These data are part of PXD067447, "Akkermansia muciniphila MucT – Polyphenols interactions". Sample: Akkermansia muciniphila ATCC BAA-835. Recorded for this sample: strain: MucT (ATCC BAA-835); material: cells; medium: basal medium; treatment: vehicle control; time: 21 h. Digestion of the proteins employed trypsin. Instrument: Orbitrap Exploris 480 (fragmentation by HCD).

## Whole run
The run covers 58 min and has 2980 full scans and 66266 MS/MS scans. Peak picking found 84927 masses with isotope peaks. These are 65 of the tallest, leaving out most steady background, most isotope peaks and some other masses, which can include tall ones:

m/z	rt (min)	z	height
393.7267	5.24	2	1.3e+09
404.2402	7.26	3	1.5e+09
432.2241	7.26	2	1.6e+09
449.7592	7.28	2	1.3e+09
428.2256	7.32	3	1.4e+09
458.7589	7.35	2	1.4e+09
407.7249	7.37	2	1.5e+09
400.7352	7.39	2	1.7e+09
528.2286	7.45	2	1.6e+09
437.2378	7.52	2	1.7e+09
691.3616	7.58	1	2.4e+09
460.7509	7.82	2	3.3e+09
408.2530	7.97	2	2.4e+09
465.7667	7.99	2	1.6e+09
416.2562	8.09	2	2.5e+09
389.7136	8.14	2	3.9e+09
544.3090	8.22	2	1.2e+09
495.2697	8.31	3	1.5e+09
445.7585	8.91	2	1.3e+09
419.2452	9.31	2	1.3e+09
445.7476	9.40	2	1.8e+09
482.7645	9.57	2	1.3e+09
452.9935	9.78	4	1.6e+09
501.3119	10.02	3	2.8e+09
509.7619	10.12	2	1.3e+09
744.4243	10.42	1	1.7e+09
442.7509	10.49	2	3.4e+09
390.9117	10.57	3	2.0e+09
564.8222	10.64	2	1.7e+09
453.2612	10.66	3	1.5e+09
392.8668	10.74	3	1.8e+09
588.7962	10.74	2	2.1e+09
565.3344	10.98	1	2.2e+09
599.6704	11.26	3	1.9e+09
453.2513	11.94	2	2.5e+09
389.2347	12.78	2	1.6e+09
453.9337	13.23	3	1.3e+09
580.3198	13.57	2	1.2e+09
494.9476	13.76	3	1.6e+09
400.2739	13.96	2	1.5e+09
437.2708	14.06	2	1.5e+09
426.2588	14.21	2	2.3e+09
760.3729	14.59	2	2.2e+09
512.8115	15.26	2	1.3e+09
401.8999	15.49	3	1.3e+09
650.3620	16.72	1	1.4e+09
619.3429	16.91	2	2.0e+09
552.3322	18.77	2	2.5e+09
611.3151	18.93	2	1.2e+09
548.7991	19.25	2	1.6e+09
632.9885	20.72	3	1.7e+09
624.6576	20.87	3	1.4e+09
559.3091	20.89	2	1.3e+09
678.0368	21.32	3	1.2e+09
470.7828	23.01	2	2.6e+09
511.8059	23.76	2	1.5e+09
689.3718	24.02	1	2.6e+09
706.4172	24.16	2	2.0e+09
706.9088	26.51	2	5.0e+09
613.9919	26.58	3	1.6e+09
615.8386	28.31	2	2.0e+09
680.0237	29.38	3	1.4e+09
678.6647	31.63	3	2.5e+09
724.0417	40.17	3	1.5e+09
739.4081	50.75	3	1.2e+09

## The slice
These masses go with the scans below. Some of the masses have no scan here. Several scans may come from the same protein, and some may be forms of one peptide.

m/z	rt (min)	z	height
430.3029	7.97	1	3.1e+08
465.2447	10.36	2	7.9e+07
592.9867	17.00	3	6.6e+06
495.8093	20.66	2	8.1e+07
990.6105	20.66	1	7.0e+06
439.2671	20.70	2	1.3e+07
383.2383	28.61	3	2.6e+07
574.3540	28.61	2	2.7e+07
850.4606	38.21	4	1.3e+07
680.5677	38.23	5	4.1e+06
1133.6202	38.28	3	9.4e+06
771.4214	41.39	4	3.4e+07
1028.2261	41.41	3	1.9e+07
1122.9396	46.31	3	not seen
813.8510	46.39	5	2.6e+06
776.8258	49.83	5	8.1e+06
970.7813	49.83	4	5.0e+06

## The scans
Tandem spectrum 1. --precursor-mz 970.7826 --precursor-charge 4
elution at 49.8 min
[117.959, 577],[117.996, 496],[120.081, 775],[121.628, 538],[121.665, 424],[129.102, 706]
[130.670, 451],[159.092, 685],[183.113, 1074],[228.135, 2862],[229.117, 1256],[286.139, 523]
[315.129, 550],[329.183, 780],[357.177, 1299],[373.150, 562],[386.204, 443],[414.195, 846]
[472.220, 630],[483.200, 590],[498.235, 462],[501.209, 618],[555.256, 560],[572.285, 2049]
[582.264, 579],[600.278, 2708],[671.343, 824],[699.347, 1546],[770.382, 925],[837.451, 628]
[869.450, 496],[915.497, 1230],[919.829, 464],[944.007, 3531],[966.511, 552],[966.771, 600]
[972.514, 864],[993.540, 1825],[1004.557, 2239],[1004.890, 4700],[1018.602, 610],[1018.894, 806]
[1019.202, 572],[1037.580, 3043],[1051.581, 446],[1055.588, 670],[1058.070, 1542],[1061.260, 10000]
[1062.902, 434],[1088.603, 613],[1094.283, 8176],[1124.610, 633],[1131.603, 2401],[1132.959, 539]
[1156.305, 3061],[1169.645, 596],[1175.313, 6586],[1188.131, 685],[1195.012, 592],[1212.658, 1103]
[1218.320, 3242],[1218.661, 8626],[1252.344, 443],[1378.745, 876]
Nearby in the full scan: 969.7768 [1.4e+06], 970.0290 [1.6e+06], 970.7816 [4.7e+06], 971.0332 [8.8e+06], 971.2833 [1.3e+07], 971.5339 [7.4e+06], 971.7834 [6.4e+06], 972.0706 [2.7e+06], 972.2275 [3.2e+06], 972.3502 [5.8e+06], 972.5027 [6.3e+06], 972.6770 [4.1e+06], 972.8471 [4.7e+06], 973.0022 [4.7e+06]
Fragment ions:
| m/z | ion |
|---|---|
| 837.451 | y15^2 |
| 915.497 | y17^2 |
| 944.007 | y18^2 |
| 993.540 | y19^2 |
| 1058.070 | y20^2 |
| 1131.603 | y21^2 |
| 1188.131 | y22^2 |
| 1378.745 | y26^2 |
| 1004.557 | y28^3 |
| 1037.580 | y29^3 |
| 1061.260 | y30^3 |
| 1094.283 | y31^3 |
| 1156.305 | y32^3 |
| 1175.313 | y33^3 |
| 1218.320 | y34^3 |
| 228.135 | b3 |
| 357.177 | b4 |
| 414.195 | b5 |
| 600.278 | b6 |
| 699.347 | b7 |
| 770.382 | b8 |
| 869.450 | b9 |
| 1124.610 | b11 |
| 129.102 | y1-H2O |
| 582.264 | b6-H2O |
| 329.183 | a4 |
| 386.204 | a5 |
| 572.285 | a6 |
| 966.511 | parent-NH3^4 |
| 229.117 | internal-VE |
| 286.139 | internal-VEG |
| 373.150 | internal-EGW |
| 472.220 | internal-VEGW |
| 120.081 | Imm-F |
| 159.092 | Imm-W |
| 1004.890 | y28^3+i |
| 1218.661 | y34^3+i |
Assignment: GAVEGWVAVVRPGNILFEVGGVTESQAREALRLASNK - 90%

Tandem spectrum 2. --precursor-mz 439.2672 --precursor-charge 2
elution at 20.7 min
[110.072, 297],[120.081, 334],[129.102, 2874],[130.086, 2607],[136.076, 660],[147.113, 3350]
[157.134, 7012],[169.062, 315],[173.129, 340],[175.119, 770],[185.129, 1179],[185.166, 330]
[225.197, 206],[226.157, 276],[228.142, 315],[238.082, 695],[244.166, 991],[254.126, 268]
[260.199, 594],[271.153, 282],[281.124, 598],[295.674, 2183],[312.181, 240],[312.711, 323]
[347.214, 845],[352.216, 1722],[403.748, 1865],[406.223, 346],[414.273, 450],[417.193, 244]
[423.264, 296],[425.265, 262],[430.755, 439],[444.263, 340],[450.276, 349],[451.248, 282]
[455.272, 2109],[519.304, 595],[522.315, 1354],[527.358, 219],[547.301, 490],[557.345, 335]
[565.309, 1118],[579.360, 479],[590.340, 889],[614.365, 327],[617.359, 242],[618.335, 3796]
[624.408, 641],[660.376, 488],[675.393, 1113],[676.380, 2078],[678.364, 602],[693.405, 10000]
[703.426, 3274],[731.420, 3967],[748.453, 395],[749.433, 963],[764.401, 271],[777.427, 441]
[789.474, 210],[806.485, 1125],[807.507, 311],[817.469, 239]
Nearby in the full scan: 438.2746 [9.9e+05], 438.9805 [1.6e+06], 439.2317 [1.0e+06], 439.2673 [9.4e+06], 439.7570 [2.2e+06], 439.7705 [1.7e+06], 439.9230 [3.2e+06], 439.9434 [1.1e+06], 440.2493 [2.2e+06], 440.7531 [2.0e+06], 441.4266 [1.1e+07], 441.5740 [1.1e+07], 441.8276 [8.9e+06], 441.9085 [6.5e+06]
Fragment ions:
| m/z | ion |
|---|---|
| 147.113 | y1 |
| 260.199 | y2 |
| 423.264 | y3 |
| 579.360 | y4 |
| 693.405 | y5 |
| 806.485 | y6 |
| 403.748 | y6^2 |
| 185.129 | b2 |
| 455.272 | b4 |
| 228.142 | b4^2 |
| 618.335 | b5 |
| 731.420 | b6 |
| 129.102 | y1-H2O |
| 130.086 | y1-NH3 |
| 676.380 | y5-NH3 |
| 157.134 | a2 |
| 590.340 | a5 |
| 703.426 | a6 |
| 430.755 | parent-NH3^2 |
| 271.153 | internal-NR |
| 547.301 | internal-INRY |
| 136.076 | Imm-Y |
Assignment: AINRYLK - 99%

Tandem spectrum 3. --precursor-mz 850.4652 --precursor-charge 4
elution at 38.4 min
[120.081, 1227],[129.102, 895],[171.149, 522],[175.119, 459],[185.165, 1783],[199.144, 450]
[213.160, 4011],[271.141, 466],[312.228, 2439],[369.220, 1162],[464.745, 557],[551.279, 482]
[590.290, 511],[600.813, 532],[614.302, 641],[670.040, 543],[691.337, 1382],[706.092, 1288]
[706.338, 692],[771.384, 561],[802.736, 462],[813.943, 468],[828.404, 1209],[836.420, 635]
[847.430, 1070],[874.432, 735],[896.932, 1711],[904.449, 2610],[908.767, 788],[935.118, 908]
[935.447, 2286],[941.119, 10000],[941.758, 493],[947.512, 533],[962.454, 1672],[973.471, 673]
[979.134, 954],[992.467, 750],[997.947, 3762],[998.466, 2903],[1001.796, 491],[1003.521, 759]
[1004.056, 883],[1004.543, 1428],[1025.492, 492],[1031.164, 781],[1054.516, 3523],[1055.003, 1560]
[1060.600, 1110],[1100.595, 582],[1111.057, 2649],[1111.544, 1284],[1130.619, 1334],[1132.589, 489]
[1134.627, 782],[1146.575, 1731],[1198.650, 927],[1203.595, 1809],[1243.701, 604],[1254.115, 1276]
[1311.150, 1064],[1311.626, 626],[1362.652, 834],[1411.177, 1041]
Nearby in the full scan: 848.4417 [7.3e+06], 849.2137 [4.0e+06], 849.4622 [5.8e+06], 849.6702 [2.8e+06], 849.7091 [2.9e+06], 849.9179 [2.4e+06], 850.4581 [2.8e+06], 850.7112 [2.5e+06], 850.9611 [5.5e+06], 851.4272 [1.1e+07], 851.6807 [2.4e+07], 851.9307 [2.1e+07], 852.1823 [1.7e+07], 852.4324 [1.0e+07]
Fragment ions:
| m/z | ion |
|---|---|
| 175.119 | y1 |
| 590.290 | y5 |
| 691.337 | y6 |
| 847.430 | y8 |
| 904.449 | y9 |
| 1003.521 | y10 |
| 551.279 | b11^2 |
| 600.813 | b12^2 |
| 947.512 | b19^2 |
| 1004.056 | b20^2 |
| 1060.600 | b21^2 |
| 1198.650 | b23^2 |
| 120.081 | Imm-F |
Assignment: MGKGKGAVEGWVAVVRPGNILFEVGGVTESQAR - 90%

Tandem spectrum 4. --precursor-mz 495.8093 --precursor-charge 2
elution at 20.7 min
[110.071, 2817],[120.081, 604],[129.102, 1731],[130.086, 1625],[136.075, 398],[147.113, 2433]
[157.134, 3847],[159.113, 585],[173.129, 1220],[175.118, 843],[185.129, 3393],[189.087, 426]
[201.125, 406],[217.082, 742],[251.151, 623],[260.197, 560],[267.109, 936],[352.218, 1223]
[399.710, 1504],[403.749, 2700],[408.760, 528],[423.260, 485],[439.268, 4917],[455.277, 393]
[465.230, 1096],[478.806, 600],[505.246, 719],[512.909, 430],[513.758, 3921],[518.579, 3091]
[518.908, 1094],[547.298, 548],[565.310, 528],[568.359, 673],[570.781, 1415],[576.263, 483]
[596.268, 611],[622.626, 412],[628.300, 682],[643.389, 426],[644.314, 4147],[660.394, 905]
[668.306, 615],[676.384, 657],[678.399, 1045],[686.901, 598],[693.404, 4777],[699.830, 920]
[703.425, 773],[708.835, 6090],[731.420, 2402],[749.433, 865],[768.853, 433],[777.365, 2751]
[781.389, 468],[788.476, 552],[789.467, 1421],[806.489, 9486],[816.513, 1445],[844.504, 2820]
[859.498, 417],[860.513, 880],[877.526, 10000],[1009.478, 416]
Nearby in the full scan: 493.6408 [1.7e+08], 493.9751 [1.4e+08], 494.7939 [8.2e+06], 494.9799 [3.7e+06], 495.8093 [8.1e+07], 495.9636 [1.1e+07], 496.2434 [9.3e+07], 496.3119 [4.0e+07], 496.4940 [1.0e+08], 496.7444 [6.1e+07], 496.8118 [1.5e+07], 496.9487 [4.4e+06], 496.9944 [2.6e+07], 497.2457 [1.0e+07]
Compared with scan 2, the neutral mass is about 113.08 Da heavier. Recurring here: scan 2's y1, y2, y3, y5, y6 and y6^2. Shifted by that mass: that scan's b4 to 568.359 (b5 here), b5 to 731.420 (b6 here), b6 to 844.504 (b7 here).
Fragment ions:
| m/z | ion |
|---|---|
| 147.113 | y1 |
| 260.197 | y2 |
| 423.260 | y3 |
| 693.404 | y5 |
| 806.489 | y6 |
| 403.749 | y6^2 |
| 877.526 | y7 |
| 439.268 | y7^2 |
| 185.129 | b2 |
| 568.359 | b5 |
| 731.420 | b6 |
| 844.504 | b7 |
| 129.102 | y1-H2O |
| 130.086 | y1-NH3 |
| 676.384 | y5-NH3 |
| 789.467 | y6-NH3 |
| 157.134 | a2 |
| 703.425 | a6 |
| 816.513 | a7 |
| 455.277 | internal-AINR |
| 547.298 | internal-INRY |
| 136.075 | Imm-Y |
Assignment: IAINRYLK - 99%

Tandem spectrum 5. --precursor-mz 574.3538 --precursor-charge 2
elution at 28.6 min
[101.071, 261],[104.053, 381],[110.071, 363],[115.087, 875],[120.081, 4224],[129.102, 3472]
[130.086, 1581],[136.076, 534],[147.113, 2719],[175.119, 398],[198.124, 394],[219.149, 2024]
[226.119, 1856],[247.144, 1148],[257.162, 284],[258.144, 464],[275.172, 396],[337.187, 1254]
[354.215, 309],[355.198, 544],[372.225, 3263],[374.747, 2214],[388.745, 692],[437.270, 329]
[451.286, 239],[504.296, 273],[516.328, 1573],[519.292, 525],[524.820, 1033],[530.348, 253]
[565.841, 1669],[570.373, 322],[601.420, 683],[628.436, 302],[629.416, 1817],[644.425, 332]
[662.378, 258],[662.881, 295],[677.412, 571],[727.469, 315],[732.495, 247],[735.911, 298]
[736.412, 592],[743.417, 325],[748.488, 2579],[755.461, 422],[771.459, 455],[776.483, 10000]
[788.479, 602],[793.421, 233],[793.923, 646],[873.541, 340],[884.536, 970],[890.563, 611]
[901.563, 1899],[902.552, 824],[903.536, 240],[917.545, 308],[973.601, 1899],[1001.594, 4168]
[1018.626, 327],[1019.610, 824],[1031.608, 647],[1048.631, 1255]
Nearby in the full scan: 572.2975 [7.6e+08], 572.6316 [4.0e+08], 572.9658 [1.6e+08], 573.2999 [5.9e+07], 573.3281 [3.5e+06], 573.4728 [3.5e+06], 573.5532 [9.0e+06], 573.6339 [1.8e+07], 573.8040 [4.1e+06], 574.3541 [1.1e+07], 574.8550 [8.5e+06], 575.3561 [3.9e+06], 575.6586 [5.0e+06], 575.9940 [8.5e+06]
Fragment ions:
| m/z | ion |
|---|---|
| 147.113 | y1 |
| 275.172 | y2 |
| 372.225 | y3 |
| 519.292 | y4 |
| 788.479 | y6 |
| 901.563 | y7 |
| 451.286 | y7^2 |
| 1048.631 | y8 |
| 524.820 | y8^2 |
| 247.144 | b2 |
| 516.328 | b4 |
| 629.416 | b5 |
| 776.483 | b6 |
| 388.745 | b6^2 |
| 873.541 | b7 |
| 437.270 | b7^2 |
| 1001.594 | b8 |
| 129.102 | y1-H2O |
| 130.086 | y1-NH3 |
| 257.162 | y2-H2O |
| 258.144 | y2-NH3 |
| 354.215 | y3-H2O |
| 355.198 | y3-NH3 |
| 771.459 | y6-NH3 |
| 884.536 | y7-NH3 |
| 1031.608 | y8-NH3 |
| 219.149 | a2 |
| 601.420 | a5 |
| 748.488 | a6 |
| 973.601 | a8 |
| 565.841 | parent-NH3^2 |
| 198.124 | internal-PQ-CO |
| 226.119 | internal-PQ |
| 530.348 | internal-FIRI |
| 101.071 | Imm-Q |
| 120.081 | Imm-F |
Assignment: VFIRIFPQK - 99%

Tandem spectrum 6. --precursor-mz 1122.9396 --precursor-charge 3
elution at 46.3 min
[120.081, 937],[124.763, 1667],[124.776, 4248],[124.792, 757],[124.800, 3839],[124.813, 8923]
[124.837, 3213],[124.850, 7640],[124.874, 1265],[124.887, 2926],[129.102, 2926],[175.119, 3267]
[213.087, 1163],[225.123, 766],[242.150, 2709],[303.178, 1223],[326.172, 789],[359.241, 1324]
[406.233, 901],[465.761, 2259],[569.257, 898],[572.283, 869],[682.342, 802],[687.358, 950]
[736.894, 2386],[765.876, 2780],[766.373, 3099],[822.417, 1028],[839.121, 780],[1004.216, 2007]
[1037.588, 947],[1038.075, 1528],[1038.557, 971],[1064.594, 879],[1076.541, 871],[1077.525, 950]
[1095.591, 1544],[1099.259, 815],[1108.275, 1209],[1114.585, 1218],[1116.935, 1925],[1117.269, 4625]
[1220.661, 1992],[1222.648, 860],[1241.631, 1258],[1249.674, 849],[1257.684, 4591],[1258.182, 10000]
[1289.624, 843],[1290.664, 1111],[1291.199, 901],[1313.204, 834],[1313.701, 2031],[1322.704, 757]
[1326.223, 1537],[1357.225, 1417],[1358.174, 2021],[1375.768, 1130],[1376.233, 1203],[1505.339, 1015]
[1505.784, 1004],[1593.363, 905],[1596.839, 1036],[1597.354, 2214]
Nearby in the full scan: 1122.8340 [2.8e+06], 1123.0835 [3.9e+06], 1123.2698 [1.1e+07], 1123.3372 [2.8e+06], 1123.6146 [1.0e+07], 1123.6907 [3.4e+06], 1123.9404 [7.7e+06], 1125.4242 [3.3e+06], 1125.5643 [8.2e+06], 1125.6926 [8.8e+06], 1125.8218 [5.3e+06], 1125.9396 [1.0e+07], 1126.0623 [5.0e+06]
Fragment ions:
| m/z | ion |
|---|---|
| 175.119 | y1 |
| 359.241 | y3 |
| 465.761 | y8^2 |
| 687.358 | y13^2 |
| 736.894 | y14^2 |
| 1249.674 | y23^2 |
| 1596.839 | b31^2 |
| 572.283 | y10-NH3^2 |
| 1326.223 | y25-NH3^2 |
| 1375.768 | y26-NH3^2 |
| 1095.591 | b22-NH3^2 |
| 1116.935 | parent-H2O^3 |
| 1117.269 | parent-NH3^3 |
| 120.081 | Imm-F |
| 1597.354 | b31^2+i |
Assignment: GAVEGWVAVVRPGNILFEVGGVTESQAREALR - 60%; something else - 40%

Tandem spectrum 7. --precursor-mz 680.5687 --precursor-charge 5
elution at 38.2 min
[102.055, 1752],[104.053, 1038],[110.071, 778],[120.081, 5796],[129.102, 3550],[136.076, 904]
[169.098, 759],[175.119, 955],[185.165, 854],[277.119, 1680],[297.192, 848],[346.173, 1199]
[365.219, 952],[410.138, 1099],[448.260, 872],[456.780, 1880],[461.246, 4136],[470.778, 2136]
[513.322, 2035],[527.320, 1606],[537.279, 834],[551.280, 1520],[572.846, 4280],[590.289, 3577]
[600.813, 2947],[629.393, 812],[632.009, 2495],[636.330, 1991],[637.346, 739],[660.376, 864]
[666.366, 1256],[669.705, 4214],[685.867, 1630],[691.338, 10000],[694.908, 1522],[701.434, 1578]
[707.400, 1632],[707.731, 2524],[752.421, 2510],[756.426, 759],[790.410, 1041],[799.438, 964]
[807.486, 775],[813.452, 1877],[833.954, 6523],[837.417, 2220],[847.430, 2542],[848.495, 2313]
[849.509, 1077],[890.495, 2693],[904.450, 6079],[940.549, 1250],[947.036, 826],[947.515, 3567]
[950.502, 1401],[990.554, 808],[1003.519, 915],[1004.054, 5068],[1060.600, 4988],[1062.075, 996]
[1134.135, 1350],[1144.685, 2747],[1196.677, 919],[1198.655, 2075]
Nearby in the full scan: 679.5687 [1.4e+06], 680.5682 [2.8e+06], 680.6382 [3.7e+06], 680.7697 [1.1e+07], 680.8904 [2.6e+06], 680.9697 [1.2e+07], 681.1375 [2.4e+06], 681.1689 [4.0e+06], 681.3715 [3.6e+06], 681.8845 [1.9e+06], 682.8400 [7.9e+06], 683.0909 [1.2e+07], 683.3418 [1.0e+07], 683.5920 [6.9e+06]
Same neutral mass as scan 3, in a different charge state and at about the same time. Recurring here: that scan's b21^2, b23^2, y1, y5, y6, y8, y9 and y10.
Fragment ions:
| m/z | ion |
|---|---|
| 175.119 | y1 |
| 461.246 | y4 |
| 590.289 | y5 |
| 691.338 | y6 |
| 346.173 | y6^2 |
| 790.410 | y7 |
| 847.430 | y8 |
| 904.450 | y9 |
| 1003.519 | y10 |
| 551.280 | b11^2 |
| 600.813 | b12^2 |
| 636.330 | b13^2 |
| 685.867 | b14^2 |
| 813.452 | b16^2 |
| 890.495 | b18^2 |
| 947.515 | b19^2 |
| 632.009 | b19^3 |
| 1004.054 | b20^2 |
| 669.705 | b20^3 |
| 1060.600 | b21^2 |
| 707.400 | b21^3 |
| 1134.135 | b22^2 |
| 756.426 | b22^3 |
| 1198.655 | b23^2 |
| 799.438 | b23^3 |
| 277.119 | internal-FE |
| 102.055 | Imm-E |
| 104.053 | Imm-M |
| 120.081 | Imm-F |
| 707.731 | b21^3+i |
Assignment: MGKGKGAVEGWVAVVRPGNILFEVGGVTESQAR - 99%
Probable second peptide in the scan: SSVKKEPALIYDMLPAKFTALQLR [z=4] - y6 701.434, y7 848.495, b9 940.549, y10 1144.685

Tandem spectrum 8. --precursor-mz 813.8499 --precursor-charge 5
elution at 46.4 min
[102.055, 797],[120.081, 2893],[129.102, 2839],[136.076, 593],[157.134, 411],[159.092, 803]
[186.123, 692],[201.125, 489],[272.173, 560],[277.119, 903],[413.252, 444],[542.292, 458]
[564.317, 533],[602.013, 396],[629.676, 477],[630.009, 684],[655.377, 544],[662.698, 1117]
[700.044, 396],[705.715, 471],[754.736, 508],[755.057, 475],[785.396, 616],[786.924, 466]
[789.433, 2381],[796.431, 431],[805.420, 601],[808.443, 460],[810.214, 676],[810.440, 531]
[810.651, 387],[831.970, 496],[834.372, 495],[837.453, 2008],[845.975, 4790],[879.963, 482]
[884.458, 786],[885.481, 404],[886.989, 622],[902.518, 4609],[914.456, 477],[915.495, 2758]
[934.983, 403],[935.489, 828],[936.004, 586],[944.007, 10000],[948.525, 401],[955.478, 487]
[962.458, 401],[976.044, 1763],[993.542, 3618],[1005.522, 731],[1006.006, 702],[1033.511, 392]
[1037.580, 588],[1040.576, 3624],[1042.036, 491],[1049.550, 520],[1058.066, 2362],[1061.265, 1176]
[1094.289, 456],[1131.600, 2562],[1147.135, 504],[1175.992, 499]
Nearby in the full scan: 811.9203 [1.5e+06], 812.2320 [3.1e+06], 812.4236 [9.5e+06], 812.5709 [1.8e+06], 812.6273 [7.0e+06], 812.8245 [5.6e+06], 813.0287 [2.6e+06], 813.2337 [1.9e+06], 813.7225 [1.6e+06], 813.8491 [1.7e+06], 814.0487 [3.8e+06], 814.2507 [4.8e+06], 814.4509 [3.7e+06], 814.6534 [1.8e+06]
Against scan 1, this peptide measures about 185.11 Da heavier. The peaks in common include that scan's y17^2, y18^2, y19^2, y20^2, y21^2, y29^3, y30^3 and y31^3. Moved by the same mass: that scan's b3 to 413.252 (b5 here), b4 to 542.292 (b6 here), b6 to 785.396 (b8 here), b7 to 884.458 (b9 here).
Fragment ions:
| m/z | ion |
|---|---|
| 786.924 | y14^2 |
| 837.453 | y15^2 |
| 886.989 | y16^2 |
| 915.495 | y17^2 |
| 944.007 | y18^2 |
| 629.676 | y18^3 |
| 993.542 | y19^2 |
| 662.698 | y19^3 |
| 1058.066 | y20^2 |
| 705.715 | y20^3 |
| 1131.600 | y21^2 |
| 754.736 | y21^3 |
| 1037.580 | y29^3 |
| 1061.265 | y30^3 |
| 1094.289 | y31^3 |
| 186.123 | b2 |
| 413.252 | b5 |
| 542.292 | b6 |
| 785.396 | b8 |
| 884.458 | b9 |
| 655.377 | b13^2 |
| 789.433 | b16^2 |
| 845.975 | b17^2 |
| 564.317 | b17^3 |
| 902.518 | b18^2 |
| 602.013 | b18^3 |
| 976.044 | b19^2 |
| 1040.576 | b20^2 |
| 1147.135 | b23^2 |
| 129.102 | y1-H2O |
| 935.489 | y18-NH3^2 |
| 1049.550 | y20-NH3^2 |
| 810.440 | parent-NH3^5 |
| 201.125 | internal-VT |
| 277.119 | internal-FE |
| 102.055 | Imm-E |
| 120.081 | Imm-F |
| 159.092 | Imm-W |
| 630.009 | y18^3+i |
Assignment: GKGAVEGWVAVVRPGNILFEVGGVTESQAREALRLASNK - 90%

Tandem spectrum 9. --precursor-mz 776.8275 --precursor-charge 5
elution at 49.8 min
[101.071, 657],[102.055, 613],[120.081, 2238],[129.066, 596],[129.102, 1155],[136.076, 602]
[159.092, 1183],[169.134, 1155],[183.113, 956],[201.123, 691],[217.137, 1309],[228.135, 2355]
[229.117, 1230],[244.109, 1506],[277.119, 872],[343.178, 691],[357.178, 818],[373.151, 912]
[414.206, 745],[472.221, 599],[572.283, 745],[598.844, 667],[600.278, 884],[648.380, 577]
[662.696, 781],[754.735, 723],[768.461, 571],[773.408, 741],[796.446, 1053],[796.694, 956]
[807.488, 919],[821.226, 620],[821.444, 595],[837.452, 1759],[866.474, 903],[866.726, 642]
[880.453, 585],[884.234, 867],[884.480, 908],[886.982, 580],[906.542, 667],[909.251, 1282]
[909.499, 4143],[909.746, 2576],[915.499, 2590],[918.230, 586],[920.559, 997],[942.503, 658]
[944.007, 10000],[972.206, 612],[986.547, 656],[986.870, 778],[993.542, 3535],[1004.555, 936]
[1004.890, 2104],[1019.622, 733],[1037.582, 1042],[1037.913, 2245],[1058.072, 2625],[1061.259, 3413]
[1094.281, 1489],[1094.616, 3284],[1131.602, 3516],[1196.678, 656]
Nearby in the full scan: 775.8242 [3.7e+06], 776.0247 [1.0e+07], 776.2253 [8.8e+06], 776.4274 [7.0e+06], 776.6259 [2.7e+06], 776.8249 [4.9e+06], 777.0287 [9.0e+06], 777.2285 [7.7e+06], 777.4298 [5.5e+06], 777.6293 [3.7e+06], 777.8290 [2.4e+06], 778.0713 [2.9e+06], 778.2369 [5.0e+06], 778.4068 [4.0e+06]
Same neutral mass as scan 1, in a different charge state and at about the same time. Shared peaks include that scan's y18^2, y19^2, y20^2, y21^2, y28^3, y29^3, y30^3 and y31^3.
Fragment ions:
| m/z | ion |
|---|---|
| 837.452 | y15^2 |
| 886.982 | y16^2 |
| 915.499 | y17^2 |
| 944.007 | y18^2 |
| 993.542 | y19^2 |
| 662.696 | y19^3 |
| 1058.072 | y20^2 |
| 1131.602 | y21^2 |
| 754.735 | y21^3 |
| 1004.555 | y28^3 |
| 1037.582 | y29^3 |
| 1061.259 | y30^3 |
| 1094.281 | y31^3 |
| 129.066 | b2 |
| 228.135 | b3 |
| 357.178 | b4 |
| 414.206 | b5 |
| 600.278 | b6 |
| 129.102 | y1-H2O |
| 101.071 | a2 |
| 572.283 | a6 |
| 183.113 | internal-VT-H2O |
| 201.123 | internal-VT |
| 229.117 | internal-VE |
| 244.109 | internal-GW |
| 277.119 | internal-FE |
| 343.178 | internal-GWV |
| 373.151 | internal-EGW |
| 472.221 | internal-VEGW |
| 102.055 | Imm-E |
| 120.081 | Imm-F |
| 159.092 | Imm-W |
| 1004.890 | y28^3+i |
| 1037.913 | y29^3+i |
| 1094.616 | y31^3+i |
Assignment: GAVEGWVAVVRPGNILFEVGGVTESQAREALRLASNK - 90%

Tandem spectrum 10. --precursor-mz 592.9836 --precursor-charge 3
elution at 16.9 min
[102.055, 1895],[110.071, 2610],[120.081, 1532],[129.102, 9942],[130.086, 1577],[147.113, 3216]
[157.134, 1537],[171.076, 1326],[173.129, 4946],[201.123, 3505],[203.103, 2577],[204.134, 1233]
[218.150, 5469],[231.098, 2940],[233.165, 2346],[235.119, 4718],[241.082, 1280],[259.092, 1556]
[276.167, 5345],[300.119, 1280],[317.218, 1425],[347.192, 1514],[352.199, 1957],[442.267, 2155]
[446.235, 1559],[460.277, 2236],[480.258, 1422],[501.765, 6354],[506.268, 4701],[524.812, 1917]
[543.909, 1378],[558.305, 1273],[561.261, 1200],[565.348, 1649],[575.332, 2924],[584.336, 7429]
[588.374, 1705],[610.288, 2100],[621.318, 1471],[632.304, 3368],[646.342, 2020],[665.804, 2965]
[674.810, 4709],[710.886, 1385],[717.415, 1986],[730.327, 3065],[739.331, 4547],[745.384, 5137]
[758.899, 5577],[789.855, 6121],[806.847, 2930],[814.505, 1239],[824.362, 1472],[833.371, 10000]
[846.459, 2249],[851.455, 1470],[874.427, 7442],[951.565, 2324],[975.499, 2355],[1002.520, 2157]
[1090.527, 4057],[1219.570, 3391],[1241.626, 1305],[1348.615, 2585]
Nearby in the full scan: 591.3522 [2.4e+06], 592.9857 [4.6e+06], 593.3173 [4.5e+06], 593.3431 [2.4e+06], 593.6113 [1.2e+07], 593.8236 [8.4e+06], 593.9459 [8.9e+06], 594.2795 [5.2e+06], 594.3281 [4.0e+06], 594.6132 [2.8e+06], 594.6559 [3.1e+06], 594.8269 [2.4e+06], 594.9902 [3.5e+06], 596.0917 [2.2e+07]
Fragment ions:
| m/z | ion |
|---|---|
| 276.167 | y2 |
| 646.342 | y11^2 |
| 758.899 | y13^2 |
| 506.268 | y13^3 |
| 233.165 | a2 |
| 120.081 | Imm-F |
Assignment: IFPQKSFTSRPPDTR - 60%; something else - 40%
Probable second peptide in the scan: ISTEEEDEEEKLEAK [z=3] - y1 147.113, b2 201.123, y2 218.150, y3 347.192, y4 460.277, y5 588.374, y6 717.415, y7 846.459, y8 975.499, y9 1090.527, y10 1219.570, y11 1348.615

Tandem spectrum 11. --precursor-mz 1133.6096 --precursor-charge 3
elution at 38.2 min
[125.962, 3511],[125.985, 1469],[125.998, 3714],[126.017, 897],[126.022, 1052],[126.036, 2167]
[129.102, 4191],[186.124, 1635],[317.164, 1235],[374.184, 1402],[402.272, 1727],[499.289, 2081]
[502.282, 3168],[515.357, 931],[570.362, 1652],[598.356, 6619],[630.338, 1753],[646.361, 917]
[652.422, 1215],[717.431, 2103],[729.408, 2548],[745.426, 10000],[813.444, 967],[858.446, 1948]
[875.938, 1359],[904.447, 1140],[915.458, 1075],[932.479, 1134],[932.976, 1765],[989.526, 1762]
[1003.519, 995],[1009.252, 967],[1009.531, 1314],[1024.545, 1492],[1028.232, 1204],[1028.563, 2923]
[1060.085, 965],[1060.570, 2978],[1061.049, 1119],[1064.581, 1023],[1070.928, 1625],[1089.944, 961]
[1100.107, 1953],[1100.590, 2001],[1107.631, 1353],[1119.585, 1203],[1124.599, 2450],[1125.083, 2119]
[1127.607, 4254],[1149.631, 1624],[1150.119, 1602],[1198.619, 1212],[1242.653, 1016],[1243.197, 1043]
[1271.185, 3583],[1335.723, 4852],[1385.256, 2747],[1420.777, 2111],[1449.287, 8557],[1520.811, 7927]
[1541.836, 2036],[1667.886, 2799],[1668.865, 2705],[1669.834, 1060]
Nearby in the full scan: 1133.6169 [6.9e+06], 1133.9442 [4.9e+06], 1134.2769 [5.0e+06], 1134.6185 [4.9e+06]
Same neutral mass as scan 7, at another charge and at about the same time. The peaks in common include that scan's b16^2, y9 and y10.
Fragment ions:
| m/z | ion |
|---|---|
| 904.447 | y9 |
| 1003.519 | y10 |
| 1064.581 | y20^2 |
| 1100.107 | y21^2 |
| 1149.631 | y22^2 |
| 1242.653 | y23^2 |
| 1271.185 | y24^2 |
| 1335.723 | y25^2 |
| 1385.256 | y26^2 |
| 1420.777 | y27^2 |
| 1449.287 | y28^2 |
| 1541.836 | y30^2 |
| 317.164 | b3 |
| 374.184 | b4 |
| 502.282 | b5 |
| 630.338 | b7 |
| 729.408 | b8 |
| 858.446 | b9 |
| 915.458 | b10 |
| 813.444 | b16^2 |
| 1127.607 | parent-H2O^3 |
Assignment: MGKGKGAVEGWVAVVRPGNILFEVGGVTESQAR - 90%
Probable second peptide in the scan: KLDAAVFPGMQGGPLMHIIAAK [z=2] - y4 402.272, b5 499.289, y5 515.357, b6 598.356, b7 745.426, y11 1107.631, y15 1520.811, y16 1667.886

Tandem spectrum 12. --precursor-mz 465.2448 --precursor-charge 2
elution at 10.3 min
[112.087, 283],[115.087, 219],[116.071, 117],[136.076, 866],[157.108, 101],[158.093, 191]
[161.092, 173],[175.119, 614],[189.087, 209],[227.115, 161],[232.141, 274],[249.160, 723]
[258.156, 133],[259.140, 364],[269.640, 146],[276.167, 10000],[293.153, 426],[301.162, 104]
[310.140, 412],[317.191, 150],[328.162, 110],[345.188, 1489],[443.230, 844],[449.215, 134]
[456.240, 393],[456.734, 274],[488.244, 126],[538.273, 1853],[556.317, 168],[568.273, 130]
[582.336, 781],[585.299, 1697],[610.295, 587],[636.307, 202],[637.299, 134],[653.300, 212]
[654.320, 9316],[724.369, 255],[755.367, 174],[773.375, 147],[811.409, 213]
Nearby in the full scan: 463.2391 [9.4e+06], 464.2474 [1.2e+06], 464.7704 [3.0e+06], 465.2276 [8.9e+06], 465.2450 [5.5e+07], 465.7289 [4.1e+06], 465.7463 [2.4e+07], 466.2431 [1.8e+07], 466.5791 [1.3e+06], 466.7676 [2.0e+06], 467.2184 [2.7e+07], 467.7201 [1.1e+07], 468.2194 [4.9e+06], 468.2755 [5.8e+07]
Fragment ions:
| m/z | ion |
|---|---|
| 175.119 | y1 |
| 276.167 | y2 |
| 488.244 | y4 |
| 585.299 | y5 |
| 293.153 | y5^2 |
| 189.087 | b2 |
| 345.188 | b3 |
| 654.320 | b6 |
| 755.367 | b7 |
| 157.108 | y1-H2O |
| 158.093 | y1-NH3 |
| 258.156 | y2-H2O |
| 259.140 | y2-NH3 |
| 568.273 | y5-NH3 |
| 724.369 | y6-NH3 |
| 811.409 | y7-NH3 |
| 328.162 | b3-NH3 |
| 636.307 | b6-H2O |
| 637.299 | b6-NH3 |
| 161.092 | a2 |
| 317.191 | a3 |
| 456.240 | parent-H2O^2 |
| 456.734 | parent-NH3^2 |
| 310.140 | internal-PPD |
| 112.087 | Imm-R-NH3 |
Assignment: TSRPPDTR - 98%

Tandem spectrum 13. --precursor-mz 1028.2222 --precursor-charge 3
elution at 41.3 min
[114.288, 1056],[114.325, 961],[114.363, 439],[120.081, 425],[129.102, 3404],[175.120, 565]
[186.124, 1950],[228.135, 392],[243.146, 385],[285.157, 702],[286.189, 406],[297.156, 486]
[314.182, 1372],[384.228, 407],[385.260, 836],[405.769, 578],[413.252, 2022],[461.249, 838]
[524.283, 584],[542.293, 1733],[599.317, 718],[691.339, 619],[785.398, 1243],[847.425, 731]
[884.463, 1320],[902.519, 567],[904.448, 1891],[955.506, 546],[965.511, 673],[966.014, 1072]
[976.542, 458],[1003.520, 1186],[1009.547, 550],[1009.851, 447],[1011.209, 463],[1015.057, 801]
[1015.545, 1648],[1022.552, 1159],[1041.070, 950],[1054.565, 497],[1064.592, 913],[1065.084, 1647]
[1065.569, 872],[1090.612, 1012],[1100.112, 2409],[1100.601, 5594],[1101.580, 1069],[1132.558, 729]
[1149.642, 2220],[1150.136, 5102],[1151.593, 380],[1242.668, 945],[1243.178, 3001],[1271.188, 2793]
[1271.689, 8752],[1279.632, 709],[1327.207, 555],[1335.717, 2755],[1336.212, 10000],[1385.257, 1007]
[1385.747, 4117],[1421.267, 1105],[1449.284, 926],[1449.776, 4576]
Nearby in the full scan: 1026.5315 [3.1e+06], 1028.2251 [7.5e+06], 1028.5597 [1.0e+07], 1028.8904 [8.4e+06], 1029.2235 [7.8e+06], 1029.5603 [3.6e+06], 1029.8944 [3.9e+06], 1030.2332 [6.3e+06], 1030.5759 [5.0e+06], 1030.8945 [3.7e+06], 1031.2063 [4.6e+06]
Against scan 11, this peptide measures about 316.16 Da lighter. Shared peaks include that scan's y20^2, y21^2, y22^2, y23^2, y24^2, y25^2, y26^2 and y28^2. Shifted by that mass: scan 11's b5 to 186.124 (b2 here), b7 to 314.182 (b4 here), b8 to 413.252 (b5 here), b9 to 542.293 (b6 here).
Fragment ions:
| m/z | ion |
|---|---|
| 175.120 | y1 |
| 461.249 | y4 |
| 691.339 | y6 |
| 847.425 | y8 |
| 904.448 | y9 |
| 1003.520 | y10 |
| 1132.558 | y11 |
| 1279.632 | y12 |
| 965.511 | y18^2 |
| 1015.057 | y19^2 |
| 1064.592 | y20^2 |
| 1100.112 | y21^2 |
| 1149.642 | y22^2 |
| 1242.668 | y23^2 |
| 1271.188 | y24^2 |
| 1335.717 | y25^2 |
| 1385.257 | y26^2 |
| 1449.284 | y28^2 |
| 186.124 | b2 |
| 243.146 | b3 |
| 314.182 | b4 |
| 413.252 | b5 |
| 542.293 | b6 |
| 599.317 | b7 |
| 785.398 | b8 |
| 884.463 | b9 |
| 955.506 | b10 |
| 1054.565 | b11 |
| 902.519 | b18^2 |
| 1327.207 | y25-NH3^2 |
| 297.156 | b4-NH3 |
| 524.283 | b6-H2O |
| 286.189 | a4 |
| 385.260 | a5 |
| 1022.552 | parent-NH3^3 |
| 228.135 | internal-GAV |
| 285.157 | internal-GNI |
| 120.081 | Imm-F |
| 966.014 | y18^2+i |
| 1150.136 | y22^2+i |
Assignment: GKGAVEGWVAVVRPGNILFEVGGVTESQAR - 99%

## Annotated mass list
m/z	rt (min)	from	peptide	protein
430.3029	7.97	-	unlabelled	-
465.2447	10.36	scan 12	TSRPPDTR	rplP
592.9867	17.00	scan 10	IFPQKSFTSRPPDTR (uncertain)	rplP, if the peptide is right
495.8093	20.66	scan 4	IAINRYLK	rplP
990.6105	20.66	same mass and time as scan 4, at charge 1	IAINRYLK	rplP
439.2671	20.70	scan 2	AINRYLK	rplP
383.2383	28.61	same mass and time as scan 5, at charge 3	VFIRIFPQK	rplP
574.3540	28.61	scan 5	VFIRIFPQK	rplP
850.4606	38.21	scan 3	MGKGKGAVEGWVAVVRPGNILFEVGGVTESQAR	rplP
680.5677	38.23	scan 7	MGKGKGAVEGWVAVVRPGNILFEVGGVTESQAR	rplP
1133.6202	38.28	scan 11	MGKGKGAVEGWVAVVRPGNILFEVGGVTESQAR	rplP
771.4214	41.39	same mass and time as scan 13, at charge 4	GKGAVEGWVAVVRPGNILFEVGGVTESQAR	rplP
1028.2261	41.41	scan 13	GKGAVEGWVAVVRPGNILFEVGGVTESQAR	rplP
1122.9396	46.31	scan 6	GAVEGWVAVVRPGNILFEVGGVTESQAREALR (uncertain)	rplP, if the peptide is right
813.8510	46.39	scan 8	GKGAVEGWVAVVRPGNILFEVGGVTESQAREALRLASNK	rplP
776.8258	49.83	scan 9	GAVEGWVAVVRPGNILFEVGGVTESQAREALRLASNK	rplP
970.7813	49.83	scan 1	GAVEGWVAVVRPGNILFEVGGVTESQAREALRLASNK	rplP

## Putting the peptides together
- Scans 1, 2, 3, 4, 5, 7, 8, 9, 11, 12 and 13: 8 peptides of Large ribosomal subunit protein uL16 (rplP, B2UMT2). These scans cover residues 53-60, 65-73 and 76-125 of its 140 residues. Scans 6 and 10 may belong here too.